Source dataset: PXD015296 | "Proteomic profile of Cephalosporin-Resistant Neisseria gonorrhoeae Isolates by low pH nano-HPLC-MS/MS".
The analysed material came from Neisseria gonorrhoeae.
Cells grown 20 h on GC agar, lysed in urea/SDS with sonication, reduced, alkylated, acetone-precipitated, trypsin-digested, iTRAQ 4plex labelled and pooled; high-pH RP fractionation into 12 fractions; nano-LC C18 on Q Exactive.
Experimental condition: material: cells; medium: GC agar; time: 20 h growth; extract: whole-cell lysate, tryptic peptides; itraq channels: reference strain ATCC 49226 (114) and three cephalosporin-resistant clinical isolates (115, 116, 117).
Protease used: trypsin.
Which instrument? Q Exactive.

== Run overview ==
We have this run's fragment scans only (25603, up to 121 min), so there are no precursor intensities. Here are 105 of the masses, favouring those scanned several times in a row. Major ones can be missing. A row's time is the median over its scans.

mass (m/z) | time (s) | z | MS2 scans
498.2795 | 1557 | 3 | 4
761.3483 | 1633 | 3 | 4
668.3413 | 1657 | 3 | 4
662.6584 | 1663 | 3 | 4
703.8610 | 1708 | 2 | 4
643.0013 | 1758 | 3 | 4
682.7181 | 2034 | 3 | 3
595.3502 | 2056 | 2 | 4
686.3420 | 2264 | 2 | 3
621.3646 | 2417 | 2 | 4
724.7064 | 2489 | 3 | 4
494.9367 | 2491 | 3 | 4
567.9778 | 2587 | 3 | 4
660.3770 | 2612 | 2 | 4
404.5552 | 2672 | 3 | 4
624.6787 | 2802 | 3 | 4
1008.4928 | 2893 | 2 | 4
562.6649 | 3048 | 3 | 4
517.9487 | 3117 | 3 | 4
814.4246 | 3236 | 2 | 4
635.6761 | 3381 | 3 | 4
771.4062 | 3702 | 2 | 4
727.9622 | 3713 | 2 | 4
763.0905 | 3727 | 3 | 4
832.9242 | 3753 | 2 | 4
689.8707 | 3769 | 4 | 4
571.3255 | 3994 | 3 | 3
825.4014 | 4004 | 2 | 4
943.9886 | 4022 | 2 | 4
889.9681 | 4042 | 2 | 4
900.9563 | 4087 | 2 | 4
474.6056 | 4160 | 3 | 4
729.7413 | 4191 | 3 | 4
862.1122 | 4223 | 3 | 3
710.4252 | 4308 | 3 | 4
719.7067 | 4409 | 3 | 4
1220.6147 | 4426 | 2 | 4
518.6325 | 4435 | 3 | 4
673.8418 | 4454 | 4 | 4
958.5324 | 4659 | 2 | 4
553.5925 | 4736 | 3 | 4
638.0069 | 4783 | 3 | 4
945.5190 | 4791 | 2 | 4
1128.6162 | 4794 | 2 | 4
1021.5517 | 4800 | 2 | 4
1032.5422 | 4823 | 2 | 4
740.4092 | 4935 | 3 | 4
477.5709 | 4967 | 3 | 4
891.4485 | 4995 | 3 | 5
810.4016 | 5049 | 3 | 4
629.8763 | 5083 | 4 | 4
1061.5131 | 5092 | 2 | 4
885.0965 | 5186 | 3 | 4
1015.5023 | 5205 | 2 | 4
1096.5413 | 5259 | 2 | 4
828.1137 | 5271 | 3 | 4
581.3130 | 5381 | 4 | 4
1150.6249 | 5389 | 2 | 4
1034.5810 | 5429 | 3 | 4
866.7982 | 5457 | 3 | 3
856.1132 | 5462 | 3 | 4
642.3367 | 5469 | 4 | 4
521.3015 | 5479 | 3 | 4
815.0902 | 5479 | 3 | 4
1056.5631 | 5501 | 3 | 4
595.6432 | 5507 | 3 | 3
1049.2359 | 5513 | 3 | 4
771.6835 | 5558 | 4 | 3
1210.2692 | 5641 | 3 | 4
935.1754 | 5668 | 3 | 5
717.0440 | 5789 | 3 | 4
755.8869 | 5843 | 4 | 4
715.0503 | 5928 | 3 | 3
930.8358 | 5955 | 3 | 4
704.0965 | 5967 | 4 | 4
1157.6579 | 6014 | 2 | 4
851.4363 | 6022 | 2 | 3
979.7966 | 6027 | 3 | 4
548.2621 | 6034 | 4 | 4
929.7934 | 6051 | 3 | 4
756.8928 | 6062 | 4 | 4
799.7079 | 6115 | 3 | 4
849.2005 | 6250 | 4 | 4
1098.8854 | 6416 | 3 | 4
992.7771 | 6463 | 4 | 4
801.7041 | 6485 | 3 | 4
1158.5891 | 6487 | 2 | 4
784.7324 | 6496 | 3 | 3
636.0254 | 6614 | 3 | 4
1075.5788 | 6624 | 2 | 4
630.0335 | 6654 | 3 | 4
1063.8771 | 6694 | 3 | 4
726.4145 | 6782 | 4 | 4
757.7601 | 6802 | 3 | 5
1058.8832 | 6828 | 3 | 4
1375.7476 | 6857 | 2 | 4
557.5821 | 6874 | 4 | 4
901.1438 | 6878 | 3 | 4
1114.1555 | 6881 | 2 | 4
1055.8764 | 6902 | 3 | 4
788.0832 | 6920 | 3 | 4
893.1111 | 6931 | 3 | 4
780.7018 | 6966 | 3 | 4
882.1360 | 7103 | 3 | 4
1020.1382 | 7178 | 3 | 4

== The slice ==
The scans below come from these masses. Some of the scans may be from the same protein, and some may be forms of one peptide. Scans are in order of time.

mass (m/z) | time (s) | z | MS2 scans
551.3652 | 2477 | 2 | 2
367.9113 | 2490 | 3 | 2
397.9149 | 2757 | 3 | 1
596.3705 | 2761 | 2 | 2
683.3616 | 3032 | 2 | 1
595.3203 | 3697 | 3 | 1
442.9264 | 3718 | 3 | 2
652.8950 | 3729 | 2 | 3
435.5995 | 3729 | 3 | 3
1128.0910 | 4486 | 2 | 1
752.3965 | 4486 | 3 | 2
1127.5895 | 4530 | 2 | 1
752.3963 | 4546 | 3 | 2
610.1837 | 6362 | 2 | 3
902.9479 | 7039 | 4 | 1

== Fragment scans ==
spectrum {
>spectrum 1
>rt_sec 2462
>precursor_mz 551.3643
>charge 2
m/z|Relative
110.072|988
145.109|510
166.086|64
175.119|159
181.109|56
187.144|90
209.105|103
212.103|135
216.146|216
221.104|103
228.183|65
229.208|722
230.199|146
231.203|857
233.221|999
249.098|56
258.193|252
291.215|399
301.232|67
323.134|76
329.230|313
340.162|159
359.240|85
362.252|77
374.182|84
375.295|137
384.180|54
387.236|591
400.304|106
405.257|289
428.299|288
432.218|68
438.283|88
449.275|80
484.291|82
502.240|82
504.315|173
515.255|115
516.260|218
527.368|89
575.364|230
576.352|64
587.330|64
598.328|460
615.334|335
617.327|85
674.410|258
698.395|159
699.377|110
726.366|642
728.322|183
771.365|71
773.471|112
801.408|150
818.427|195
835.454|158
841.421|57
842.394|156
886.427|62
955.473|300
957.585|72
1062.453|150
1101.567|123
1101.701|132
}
Hits:
#1 (+144.10)-ALVVAVNK(+144.10) [0.90]
Source protein: GTPase Der (der, O87407)
Identified fragments:
mz,ion
145.109,whole tag
216.146,b1
291.215,y1
329.230,b2
400.304,a3
405.257,y2
428.299,b3
527.368,b4
575.364,y4

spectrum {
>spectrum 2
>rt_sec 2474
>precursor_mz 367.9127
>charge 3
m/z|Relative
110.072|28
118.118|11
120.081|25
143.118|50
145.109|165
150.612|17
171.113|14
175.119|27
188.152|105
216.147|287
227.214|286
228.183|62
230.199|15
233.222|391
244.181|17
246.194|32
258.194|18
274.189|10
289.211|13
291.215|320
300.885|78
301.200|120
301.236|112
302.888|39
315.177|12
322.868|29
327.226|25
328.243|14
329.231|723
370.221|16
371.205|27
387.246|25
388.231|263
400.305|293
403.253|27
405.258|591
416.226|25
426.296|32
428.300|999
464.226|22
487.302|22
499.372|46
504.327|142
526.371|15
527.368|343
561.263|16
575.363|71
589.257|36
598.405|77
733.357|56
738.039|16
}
The same neutral mass as scan 1, in a different charge state and at about the same time. The peaks in common include that scan's b1, b2, b3, b4, y1, y2 and y4.
Hits:
#1 (+144.10)-ALVVAVNK(+144.10) [0.99]
Source protein: GTPase Der (der, O87407)
Identified fragments:
mz,ion
143.118,internal VA-28
145.109,whole tag
171.113,internal VA
188.152,a1
216.147,b1
274.189,y1-17
291.215,y1
301.236,a2
329.231,b2
387.246,y2-18
388.231,y2-17
400.305,a3
405.258,y2
428.300,b3
487.302,y3-17
499.372,a4
504.327,y3
527.368,b4
575.363,y4
598.405,b5

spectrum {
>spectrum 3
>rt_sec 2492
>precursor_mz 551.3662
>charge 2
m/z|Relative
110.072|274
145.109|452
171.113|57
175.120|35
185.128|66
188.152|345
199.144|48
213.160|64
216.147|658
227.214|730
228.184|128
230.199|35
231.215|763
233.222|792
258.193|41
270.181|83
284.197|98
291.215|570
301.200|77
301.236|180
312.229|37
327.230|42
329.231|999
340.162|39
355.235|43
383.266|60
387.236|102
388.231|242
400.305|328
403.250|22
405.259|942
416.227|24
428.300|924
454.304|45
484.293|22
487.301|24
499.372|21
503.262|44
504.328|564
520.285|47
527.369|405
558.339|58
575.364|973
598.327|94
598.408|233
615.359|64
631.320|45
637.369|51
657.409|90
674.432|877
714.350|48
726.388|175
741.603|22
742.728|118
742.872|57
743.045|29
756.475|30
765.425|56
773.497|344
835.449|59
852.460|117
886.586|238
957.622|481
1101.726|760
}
Same neutral mass as scan 2, at another charge and at about the same time. Shared peaks include scan 2's b2, b3, b4, b5, y1, y2, y3 and y4.
Hits:
#1 (+144.10)-ALVVAVNK(+144.10) [0.99]
Source protein: GTPase Der (der, O87407)
Identified fragments:
mz,ion
145.109,whole tag
171.113,internal VA
188.152,a1
199.144,internal VV
213.160,internal LV
216.147,b1
270.181,internal VVA
291.215,y1
301.236,a2
312.229,internal LVV
329.231,b2
383.266,internal LVVA
388.231,y2-17
400.305,a3
405.259,y2
428.300,b3
487.301,y3-17
499.372,a4
504.328,y3
527.369,b4
558.339,y4-17
575.364,y4
598.408,b5
657.409,y5-17
674.432,y5
756.475,y6-17
773.497,y6
886.586,y7
1101.726,p

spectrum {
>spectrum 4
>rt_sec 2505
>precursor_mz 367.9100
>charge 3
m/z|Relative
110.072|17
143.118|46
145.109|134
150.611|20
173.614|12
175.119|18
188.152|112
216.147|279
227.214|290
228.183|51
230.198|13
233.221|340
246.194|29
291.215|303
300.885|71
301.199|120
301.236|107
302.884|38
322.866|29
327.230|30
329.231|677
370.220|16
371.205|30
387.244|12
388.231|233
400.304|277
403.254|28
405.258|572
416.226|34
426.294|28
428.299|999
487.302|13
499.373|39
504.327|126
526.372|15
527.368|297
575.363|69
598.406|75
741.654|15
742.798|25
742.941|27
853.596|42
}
The same neutral mass as scan 1, at another charge. The peaks in common include scan 1's b1, b2, b3, b4, y1, y2 and y4.
Hits:
#1 (+144.10)-ALVVAVNK(+144.10) [0.90]
Source protein: GTPase Der (der, O87407)
Identified fragments:
mz,ion
145.109,whole tag
188.152,a1
216.147,b1
291.215,y1
301.236,a2
329.231,b2
387.244,y2-18
388.231,y2-17
400.304,a3
405.258,y2
428.299,b3
487.302,y3-17
499.373,a4
504.327,y3
527.368,b4
575.363,y4
598.406,b5

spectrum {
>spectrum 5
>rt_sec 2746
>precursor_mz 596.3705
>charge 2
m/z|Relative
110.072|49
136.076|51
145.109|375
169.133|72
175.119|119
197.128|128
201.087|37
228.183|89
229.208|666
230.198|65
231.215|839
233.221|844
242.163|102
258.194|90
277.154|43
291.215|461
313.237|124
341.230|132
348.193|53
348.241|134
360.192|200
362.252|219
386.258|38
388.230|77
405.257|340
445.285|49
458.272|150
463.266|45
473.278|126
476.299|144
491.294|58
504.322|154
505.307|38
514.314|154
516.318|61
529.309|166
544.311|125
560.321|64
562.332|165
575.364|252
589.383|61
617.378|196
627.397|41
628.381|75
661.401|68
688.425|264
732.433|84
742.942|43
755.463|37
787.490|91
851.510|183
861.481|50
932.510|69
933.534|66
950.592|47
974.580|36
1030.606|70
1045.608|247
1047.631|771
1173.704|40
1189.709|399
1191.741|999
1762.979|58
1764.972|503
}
Hits:
#1 (+144.10)-PVYLAVNK(+144.10) [0.99]
Source protein: GTPase Der (der, O87407)
Identified fragments:
mz,ion
136.076,imm(Y)
145.109,whole tag
242.163,b1
291.215,y1
313.237,a2
341.230,b2
348.193,internal YLA
388.230,y2-17
405.257,y2
476.299,a3
504.322,y3
575.364,y4
589.383,a4
617.378,b4
787.490,b6
851.510,y6
1191.741,p

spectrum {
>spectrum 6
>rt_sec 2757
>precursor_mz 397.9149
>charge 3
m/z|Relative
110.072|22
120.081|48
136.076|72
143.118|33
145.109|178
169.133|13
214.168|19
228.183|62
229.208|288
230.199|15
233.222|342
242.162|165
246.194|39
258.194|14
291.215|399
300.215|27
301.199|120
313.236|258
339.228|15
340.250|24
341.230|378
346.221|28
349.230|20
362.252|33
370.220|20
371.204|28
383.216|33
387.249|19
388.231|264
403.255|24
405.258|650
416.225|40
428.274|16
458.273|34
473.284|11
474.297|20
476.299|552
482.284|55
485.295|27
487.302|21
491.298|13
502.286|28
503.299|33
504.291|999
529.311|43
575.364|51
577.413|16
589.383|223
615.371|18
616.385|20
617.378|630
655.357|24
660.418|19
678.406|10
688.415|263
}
The same neutral mass as scan 5, at another charge and at about the same time. Recurring here: that scan's b1, b2, b4, y1, y2 and y4.
Hits:
#1 (+144.10)-PVYLAVNK(+144.10) [0.99]
Source protein: GTPase Der (der, O87407)
Identified fragments:
mz,ion
136.076,imm(Y)
145.109,whole tag
214.168,a1
242.162,b1
291.215,y1
313.236,a2
341.230,b2
387.249,y2-18
388.231,y2-17
405.258,y2
476.299,a3
487.302,y3-17
504.291,b3
575.364,y4
589.383,a4
617.378,b4
660.418,a5
688.415,b5

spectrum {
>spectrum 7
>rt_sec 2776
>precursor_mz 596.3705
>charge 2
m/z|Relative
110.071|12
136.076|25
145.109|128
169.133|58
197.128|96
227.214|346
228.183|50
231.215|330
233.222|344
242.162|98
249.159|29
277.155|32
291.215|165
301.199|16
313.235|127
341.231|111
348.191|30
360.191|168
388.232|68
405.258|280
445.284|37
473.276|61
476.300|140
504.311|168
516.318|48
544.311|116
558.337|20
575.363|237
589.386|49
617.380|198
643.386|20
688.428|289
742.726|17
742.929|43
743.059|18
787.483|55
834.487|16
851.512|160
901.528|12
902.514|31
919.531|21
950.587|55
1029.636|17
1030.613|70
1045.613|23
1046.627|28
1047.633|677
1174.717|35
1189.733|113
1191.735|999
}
Same precursor as scan 5. Shared peaks include scan 5's b1, b2, b4, b6, y1, y2, y4 and y6.
Hits:
#1 (+144.10)-PVYLAVNK(+144.10) [0.99]
Source protein: GTPase Der (der, O87407)
Identified fragments:
mz,ion
136.076,imm(Y)
145.109,whole tag
242.162,b1
291.215,y1
313.235,a2
341.231,b2
348.191,internal YLA
388.232,y2-17
405.258,y2
476.300,a3
558.337,y4-17
575.363,y4
589.386,a4
617.380,b4
787.483,b6
834.487,y6-17
851.512,y6
901.528,b7
950.587,y7
1191.735,p

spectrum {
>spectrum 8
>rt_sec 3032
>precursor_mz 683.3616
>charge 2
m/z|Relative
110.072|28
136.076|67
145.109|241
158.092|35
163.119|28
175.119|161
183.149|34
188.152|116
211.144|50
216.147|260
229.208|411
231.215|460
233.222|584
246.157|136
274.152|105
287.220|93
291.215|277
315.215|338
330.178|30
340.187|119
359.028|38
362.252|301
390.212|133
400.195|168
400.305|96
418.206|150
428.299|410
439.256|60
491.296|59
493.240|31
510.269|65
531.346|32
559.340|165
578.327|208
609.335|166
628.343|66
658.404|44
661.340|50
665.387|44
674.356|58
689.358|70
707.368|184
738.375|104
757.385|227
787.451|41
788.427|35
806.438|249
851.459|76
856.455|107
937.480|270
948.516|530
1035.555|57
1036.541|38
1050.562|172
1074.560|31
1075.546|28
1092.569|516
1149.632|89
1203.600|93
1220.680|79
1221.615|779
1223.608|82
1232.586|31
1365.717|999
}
Hits:
#1 (+144.10)-EGSPLEVYTAR [0.99]
Source protein: Ferrochelatase (hemH, Q5F9U6)
Identified fragments:
mz,ion
136.076,imm(Y)
145.109,whole tag
158.092,y1-17
175.119,y1
246.157,y2
274.152,b1
330.178,y3-17
340.187,internal PLE
390.212,a3
400.195,b3-18
418.206,b3
439.256,internal PLEV
493.240,y4-17
510.269,y4
609.335,y5
628.343,b5
674.356,p-18^2+
738.375,y6
757.385,b6
851.459,y7
856.455,b7
948.516,y8
1035.555,y9
1074.560,y10-18
1075.546,y10-17
1092.569,y10
1365.717,p
Further peaks fit a co-eluting peptide: (+144.10)-AVLMVESEAK(+144.10), 2+, precursor 682.89. Ions: y1 291.215, b2 315.215, y2 362.252, b3 428.299, y3 491.296, b4 559.340, y4 578.327, b5 658.404, y5 707.368, b6 787.451, y6 806.438, y7 937.480, y8 1050.562, y9 1149.632

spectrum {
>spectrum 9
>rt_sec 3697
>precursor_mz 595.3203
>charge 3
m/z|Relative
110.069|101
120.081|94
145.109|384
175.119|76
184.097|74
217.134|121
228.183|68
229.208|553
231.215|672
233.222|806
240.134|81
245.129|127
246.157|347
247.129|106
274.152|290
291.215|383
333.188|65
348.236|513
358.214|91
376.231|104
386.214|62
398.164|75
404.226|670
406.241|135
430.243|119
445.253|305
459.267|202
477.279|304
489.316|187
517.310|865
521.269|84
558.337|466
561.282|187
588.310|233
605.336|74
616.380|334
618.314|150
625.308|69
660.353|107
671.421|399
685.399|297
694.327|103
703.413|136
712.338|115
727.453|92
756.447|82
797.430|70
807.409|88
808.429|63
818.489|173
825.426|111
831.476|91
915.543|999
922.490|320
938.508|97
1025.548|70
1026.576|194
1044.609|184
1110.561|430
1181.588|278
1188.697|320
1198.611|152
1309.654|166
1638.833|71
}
Hits: unassigned

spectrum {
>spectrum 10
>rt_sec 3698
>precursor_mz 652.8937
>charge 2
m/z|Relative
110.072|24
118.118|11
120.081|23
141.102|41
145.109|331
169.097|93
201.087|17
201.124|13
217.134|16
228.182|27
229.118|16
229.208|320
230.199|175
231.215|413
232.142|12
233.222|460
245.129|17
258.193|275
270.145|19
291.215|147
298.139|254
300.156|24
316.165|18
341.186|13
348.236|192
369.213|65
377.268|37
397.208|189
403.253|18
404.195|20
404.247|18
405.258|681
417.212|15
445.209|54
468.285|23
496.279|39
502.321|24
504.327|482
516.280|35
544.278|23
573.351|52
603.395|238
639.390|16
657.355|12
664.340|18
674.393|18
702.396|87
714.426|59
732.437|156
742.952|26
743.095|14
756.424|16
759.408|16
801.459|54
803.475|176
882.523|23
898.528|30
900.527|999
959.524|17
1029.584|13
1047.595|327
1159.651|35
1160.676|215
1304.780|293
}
Hits:
#1 (+144.10)-LFPAEVVGGK(+144.10) [0.99]
Source protein: 2-dehydro-3-deoxy-phosphogluconate aldolase (eda, A0AB74ECF3)
Identified fragments:
mz,ion
120.081,imm(F)
141.102,internal PA-28
145.109,whole tag
169.097,internal PA
201.087,internal AE
201.124,internal EV-28
217.134,internal FP-28
229.118,internal EV
230.199,a1
245.129,internal FP
258.193,b1
291.215,y1
298.139,internal PAE
300.156,internal AEV
316.165,internal FPA
348.236,y2
377.268,a2
397.208,internal PAEV
405.258,b2
445.209,internal FPAE
496.279,internal PAEVV
504.327,y4
573.351,b4
603.395,y5
702.396,b5
714.426,y6-18
732.437,y6
801.459,b6
803.475,y7
882.523,b7-18
900.527,b7
1029.584,y9-18
1047.595,y9
1304.780,p

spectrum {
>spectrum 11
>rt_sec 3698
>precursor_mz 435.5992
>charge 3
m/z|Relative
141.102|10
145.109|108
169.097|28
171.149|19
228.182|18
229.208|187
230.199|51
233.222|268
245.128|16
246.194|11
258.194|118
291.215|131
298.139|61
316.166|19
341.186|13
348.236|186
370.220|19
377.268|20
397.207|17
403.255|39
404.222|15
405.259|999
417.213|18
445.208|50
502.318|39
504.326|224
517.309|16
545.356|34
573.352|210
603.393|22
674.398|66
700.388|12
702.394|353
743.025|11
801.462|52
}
The same neutral mass as scan 10, at another charge and at about the same time. Recurring here: scan 10's b2, b4, b5, b6, y1, y2, y4 and y5.
Hits:
#1 (+144.10)-LFPAEVVGGK(+144.10) [0.99]
Source protein: 2-dehydro-3-deoxy-phosphogluconate aldolase (eda, A0AB74ECF3)
Identified fragments:
mz,ion
141.102,internal PA-28
145.109,whole tag
169.097,internal PA
230.199,a1
245.128,internal FP
258.194,b1
291.215,y1
298.139,internal PAE
316.166,internal FPA
348.236,y2
377.268,a2
397.207,internal PAEV
405.259,b2
445.208,internal FPAE
502.318,b3
504.326,y4
545.356,a4
573.352,b4
603.393,y5
674.398,a5
702.394,b5
801.462,b6

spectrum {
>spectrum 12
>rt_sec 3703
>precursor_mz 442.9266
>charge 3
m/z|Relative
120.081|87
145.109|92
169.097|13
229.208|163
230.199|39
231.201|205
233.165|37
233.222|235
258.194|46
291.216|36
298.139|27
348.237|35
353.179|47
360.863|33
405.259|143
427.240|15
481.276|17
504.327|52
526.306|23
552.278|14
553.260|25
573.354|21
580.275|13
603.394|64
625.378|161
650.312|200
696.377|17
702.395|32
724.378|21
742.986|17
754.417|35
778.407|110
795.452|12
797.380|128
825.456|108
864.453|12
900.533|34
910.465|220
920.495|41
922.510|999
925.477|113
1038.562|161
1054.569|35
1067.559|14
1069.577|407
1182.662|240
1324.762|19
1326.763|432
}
Hits: none found

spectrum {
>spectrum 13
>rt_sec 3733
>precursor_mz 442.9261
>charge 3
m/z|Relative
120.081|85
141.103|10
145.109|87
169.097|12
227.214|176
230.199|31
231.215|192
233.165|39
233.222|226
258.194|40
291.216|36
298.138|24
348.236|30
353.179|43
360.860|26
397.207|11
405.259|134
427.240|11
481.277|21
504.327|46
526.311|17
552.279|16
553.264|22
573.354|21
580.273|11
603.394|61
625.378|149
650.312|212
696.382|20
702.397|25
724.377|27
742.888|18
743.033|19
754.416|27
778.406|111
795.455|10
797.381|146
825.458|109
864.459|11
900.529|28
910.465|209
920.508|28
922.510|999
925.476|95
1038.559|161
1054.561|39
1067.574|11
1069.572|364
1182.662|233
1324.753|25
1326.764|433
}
Hits: not identified

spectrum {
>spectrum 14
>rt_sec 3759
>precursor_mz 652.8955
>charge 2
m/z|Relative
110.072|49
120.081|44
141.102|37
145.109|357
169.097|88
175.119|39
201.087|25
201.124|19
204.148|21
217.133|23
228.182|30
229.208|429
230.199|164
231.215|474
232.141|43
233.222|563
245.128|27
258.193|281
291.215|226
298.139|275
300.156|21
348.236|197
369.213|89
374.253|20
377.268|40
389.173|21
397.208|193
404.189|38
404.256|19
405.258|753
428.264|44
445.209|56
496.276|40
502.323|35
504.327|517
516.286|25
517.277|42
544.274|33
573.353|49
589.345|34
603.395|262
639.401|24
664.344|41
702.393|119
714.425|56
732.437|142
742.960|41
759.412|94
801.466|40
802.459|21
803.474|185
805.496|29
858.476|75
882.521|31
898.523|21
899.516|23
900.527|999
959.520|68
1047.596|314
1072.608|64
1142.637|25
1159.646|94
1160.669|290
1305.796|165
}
The same neutral mass as scan 11, in a different charge state. Recurring here: that scan's b2, b4, b5, b6, y1, y2, y4 and y5.
Hits:
#1 (+144.10)-LFPAEVVGGK(+144.10) [0.99]
Source protein: 2-dehydro-3-deoxy-phosphogluconate aldolase (eda, A0AB74ECF3)
Identified fragments:
mz,ion
120.081,imm(F)
141.102,internal PA-28
145.109,whole tag
169.097,internal PA
201.087,internal AE
217.133,internal FP-28
230.199,a1
245.128,internal FP
258.193,b1
291.215,y1
298.139,internal PAE
300.156,internal AEV
348.236,y2
377.268,a2
397.208,internal PAEV
405.258,b2
445.209,internal FPAE
496.276,internal PAEVV
504.327,y4
573.353,b4
603.395,y5
702.393,b5
714.425,y6-18
732.437,y6
801.466,b6
803.474,y7
882.521,b7-18
900.527,b7
1047.596,y9

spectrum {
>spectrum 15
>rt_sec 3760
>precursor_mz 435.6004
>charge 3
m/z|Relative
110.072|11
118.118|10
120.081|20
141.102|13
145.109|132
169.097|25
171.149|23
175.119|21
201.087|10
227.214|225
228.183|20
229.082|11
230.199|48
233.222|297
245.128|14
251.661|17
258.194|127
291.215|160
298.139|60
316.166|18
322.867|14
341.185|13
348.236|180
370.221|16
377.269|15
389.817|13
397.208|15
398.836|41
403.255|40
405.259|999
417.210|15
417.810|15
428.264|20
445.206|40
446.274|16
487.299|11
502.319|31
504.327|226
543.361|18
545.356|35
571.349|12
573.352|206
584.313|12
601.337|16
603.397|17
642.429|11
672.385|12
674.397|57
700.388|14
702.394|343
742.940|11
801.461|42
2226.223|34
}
Same neutral mass as scan 14, at another charge and at about the same time. Shared peaks include scan 14's b2, b4, b5, b6, y1, y2, y4 and y5.
Hits:
#1 (+144.10)-LFPAEVVGGK(+144.10) [0.99]
Source protein: 2-dehydro-3-deoxy-phosphogluconate aldolase (eda, A0AB74ECF3)
Identified fragments:
mz,ion
120.081,imm(F)
141.102,internal PA-28
145.109,whole tag
169.097,internal PA
201.087,internal AE
230.199,a1
245.128,internal FP
258.194,b1
291.215,y1
298.139,internal PAE
316.166,internal FPA
348.236,y2
377.269,a2
397.208,internal PAEV
405.259,b2
445.206,internal FPAE
487.299,y4-17
502.319,b3
504.327,y4
545.356,a4
573.352,b4
603.397,y5
674.397,a5
702.394,b5
801.461,b6

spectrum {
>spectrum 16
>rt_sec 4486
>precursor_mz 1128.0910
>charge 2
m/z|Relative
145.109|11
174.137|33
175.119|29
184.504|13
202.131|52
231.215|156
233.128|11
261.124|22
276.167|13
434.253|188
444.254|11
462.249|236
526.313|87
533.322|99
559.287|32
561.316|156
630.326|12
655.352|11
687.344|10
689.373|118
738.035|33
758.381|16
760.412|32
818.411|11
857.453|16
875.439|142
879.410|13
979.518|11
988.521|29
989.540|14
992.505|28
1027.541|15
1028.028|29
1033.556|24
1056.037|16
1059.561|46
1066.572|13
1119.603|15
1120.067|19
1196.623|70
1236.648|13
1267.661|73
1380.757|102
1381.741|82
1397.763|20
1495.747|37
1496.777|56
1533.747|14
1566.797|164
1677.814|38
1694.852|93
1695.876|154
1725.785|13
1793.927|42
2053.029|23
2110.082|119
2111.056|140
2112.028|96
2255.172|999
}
Hits:
#1 (+144.10)-AVEDAGAVFAISPGLHESLAR selected as M+1 [0.85]
#2 none of these [0.15]
Source protein: 2-dehydro-3-deoxy-phosphogluconate aldolase (eda, A0AB74ECF3)
Identified fragments:
mz,ion
145.109,whole tag
175.119,y1
444.254,b3
559.287,b4
630.326,b5
687.344,b6
758.381,b7
857.453,b8
979.518,y9
1066.572,y10
1397.763,y13
1793.927,y18-17

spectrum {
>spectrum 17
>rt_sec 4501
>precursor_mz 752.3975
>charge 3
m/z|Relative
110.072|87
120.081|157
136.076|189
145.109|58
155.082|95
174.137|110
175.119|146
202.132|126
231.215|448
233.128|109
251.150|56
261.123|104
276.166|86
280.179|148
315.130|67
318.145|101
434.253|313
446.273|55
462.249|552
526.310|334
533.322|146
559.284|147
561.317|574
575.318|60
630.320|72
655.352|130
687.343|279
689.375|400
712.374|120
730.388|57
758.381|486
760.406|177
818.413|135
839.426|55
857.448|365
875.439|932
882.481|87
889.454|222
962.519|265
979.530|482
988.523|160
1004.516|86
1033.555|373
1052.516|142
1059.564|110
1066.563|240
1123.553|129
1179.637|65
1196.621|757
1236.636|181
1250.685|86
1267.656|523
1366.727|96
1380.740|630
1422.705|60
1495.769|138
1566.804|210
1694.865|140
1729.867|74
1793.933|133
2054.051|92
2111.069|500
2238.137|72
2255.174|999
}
Hits:
#1 (+144.10)-AVEDAGAVFAISPGLHESLAR selected as M+1 [0.90]
Source protein: 2-dehydro-3-deoxy-phosphogluconate aldolase (eda, A0AB74ECF3)
Identified fragments:
mz,ion
110.072,imm(H)
120.081,imm(F)
145.109,whole tag
175.119,y1
315.130,internal DAGA
446.273,y4
559.284,b4
575.318,y5
630.320,b5
687.343,b6
712.374,y6
730.388,a7
758.381,b7
857.448,b8
882.481,y8
979.530,y9
1004.516,b9
1066.563,y10
1179.637,y11
1250.685,y12
1793.933,y18-17

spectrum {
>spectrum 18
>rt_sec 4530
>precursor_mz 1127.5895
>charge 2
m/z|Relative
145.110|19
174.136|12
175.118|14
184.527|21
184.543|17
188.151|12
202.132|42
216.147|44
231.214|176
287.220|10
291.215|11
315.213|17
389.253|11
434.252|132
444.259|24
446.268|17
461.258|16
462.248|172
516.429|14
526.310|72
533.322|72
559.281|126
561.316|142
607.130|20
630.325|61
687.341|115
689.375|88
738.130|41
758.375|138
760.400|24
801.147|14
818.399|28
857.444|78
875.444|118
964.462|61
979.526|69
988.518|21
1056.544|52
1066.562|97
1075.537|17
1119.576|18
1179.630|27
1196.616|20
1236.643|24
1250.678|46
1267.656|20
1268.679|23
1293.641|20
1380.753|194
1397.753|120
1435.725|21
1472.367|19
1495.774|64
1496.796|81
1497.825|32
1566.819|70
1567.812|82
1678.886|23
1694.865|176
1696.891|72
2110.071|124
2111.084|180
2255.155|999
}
Hits:
#1 (+144.10)-AVEDAGAVFAISPGLHESLAR [0.90]
Source protein: 2-dehydro-3-deoxy-phosphogluconate aldolase (eda, A0AB74ECF3)
Identified fragments:
mz,ion
145.110,whole tag
175.118,y1
188.151,a1
216.147,b1
287.220,a2
315.213,b2
444.259,b3
446.268,y4
559.281,b4
630.325,b5
687.341,b6
758.375,b7
857.444,b8
979.526,y9
1066.562,y10
1075.537,b10
1179.630,y11
1250.678,y12
1397.753,y13
1496.796,y14
1678.886,y17-17

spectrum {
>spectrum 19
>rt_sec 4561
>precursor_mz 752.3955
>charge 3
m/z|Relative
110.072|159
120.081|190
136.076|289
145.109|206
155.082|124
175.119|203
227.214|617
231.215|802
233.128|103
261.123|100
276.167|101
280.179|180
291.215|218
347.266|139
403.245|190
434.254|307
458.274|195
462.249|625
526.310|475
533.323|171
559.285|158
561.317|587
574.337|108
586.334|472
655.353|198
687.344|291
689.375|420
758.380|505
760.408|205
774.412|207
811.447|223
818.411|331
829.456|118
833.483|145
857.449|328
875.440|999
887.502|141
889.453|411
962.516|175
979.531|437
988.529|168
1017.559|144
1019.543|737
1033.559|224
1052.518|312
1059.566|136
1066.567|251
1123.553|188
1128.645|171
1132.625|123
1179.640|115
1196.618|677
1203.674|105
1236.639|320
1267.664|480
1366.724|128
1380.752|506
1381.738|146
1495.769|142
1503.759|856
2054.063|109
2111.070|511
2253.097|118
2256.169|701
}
Hits:
#1 (+144.10)-AVEDAGAVFAISPGLHESLAR selected as M+1 [0.85]
#2 none of these [0.15]
Source protein: 2-dehydro-3-deoxy-phosphogluconate aldolase (eda, A0AB74ECF3)
Identified fragments:
mz,ion
110.072,imm(H)
120.081,imm(F)
145.109,whole tag
175.119,y1
559.285,b4
687.344,b6
758.380,b7
829.456,a8
857.449,b8
979.531,y9
1066.567,y10
1179.640,y11

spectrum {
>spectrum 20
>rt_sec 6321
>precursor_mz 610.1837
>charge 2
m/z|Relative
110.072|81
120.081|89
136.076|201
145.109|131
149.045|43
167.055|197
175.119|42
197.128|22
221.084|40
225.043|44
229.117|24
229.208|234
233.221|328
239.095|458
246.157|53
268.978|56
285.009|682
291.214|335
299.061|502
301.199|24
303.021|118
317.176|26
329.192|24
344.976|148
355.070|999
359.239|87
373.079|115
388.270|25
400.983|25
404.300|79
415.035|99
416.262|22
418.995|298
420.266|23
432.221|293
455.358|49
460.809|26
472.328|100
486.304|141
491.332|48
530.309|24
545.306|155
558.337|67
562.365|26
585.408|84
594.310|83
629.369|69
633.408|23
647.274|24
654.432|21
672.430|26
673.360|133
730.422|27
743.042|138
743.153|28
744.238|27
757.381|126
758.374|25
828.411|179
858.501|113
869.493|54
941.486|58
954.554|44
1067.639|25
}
Hits: no confident match

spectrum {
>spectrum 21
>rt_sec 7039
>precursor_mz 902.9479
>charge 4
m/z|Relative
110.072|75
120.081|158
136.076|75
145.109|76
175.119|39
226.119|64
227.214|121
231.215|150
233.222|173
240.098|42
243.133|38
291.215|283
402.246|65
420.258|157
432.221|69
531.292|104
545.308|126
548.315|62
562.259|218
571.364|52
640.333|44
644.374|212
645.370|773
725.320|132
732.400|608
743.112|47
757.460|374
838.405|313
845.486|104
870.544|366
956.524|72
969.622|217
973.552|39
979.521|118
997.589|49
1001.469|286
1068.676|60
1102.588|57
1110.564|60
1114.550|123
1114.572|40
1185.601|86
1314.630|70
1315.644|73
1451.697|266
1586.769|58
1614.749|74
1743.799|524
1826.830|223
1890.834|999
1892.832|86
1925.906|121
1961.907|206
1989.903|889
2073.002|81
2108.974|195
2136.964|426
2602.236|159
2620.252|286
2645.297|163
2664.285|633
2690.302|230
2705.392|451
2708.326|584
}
Hits:
#1 (+144.10)-SQSDYLYLAEHYEM(+15.99)VFISGLEQLSPQEK(+144.10) [0.99]
Source protein: ATPase (yhcM, A0A1D3IDN9)
Identified fragments:
mz,ion
110.072,imm(H)
120.081,imm(F)
136.076,imm(Y)
145.109,whole tag
226.119,internal PQ
243.133,internal LE
291.215,y1
402.246,y2-18
420.258,y2
531.292,y3-17
548.315,y3
562.259,b4
645.370,y4
725.320,b5
732.400,y5
838.405,b6
845.486,y6
956.524,y7-17
973.552,y7
1001.469,b7
1102.588,y8
1114.550,b8
1185.601,b9
1314.630,b10
1315.644,b10 isotope
1451.697,b11
1586.769,b26-17^2+
1614.749,b12
1743.799,b13
1826.830,b14-64
1890.834,b14
1925.906,b15-64
1961.907,a15
1989.903,b15
2108.974,a16
2136.964,b16

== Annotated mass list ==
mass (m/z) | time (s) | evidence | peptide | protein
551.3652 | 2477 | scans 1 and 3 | (+144.10)-ALVVAVNK(+144.10) | der
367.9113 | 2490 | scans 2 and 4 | (+144.10)-ALVVAVNK(+144.10) | der
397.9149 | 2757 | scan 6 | (+144.10)-PVYLAVNK(+144.10) | der
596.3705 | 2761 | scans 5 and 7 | (+144.10)-PVYLAVNK(+144.10) | der
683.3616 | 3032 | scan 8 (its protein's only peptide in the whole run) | (+144.10)-EGSPLEVYTAR | hemH (rests on one peptide)
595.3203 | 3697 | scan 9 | unlabelled | -
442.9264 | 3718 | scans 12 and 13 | unlabelled | -
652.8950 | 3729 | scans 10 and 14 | (+144.10)-LFPAEVVGGK(+144.10) | eda
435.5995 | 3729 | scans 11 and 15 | (+144.10)-LFPAEVVGGK(+144.10) | eda
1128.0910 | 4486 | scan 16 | (+144.10)-AVEDAGAVFAISPGLHESLAR selected as M+1 | eda
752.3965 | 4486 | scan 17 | (+144.10)-AVEDAGAVFAISPGLHESLAR selected as M+1 | eda
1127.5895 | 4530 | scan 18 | (+144.10)-AVEDAGAVFAISPGLHESLAR | eda
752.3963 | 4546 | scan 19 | (+144.10)-AVEDAGAVFAISPGLHESLAR selected as M+1 | eda
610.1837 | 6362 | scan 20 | unlabelled | -
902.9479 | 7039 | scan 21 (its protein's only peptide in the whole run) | (+144.10)-SQSDYLYLAEHYEM(+15.99)VFISGLEQLSPQEK(+144.10) | yhcM (rests on one peptide)

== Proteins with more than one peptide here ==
- Scans 1, 2, 3, 4, 5, 6 and 7: 2 peptides of GTPase Der (der, O87407). These scans cover residues 113-120 and 288-295 of its 485 residues.
- Scans 10, 11, 14, 15, 16, 17, 18 and 19: 2 peptides of 2-dehydro-3-deoxy-phosphogluconate aldolase (eda, A0AB74ECF3). These scans cover residues 80-100 and 132-141 of its 212 residues.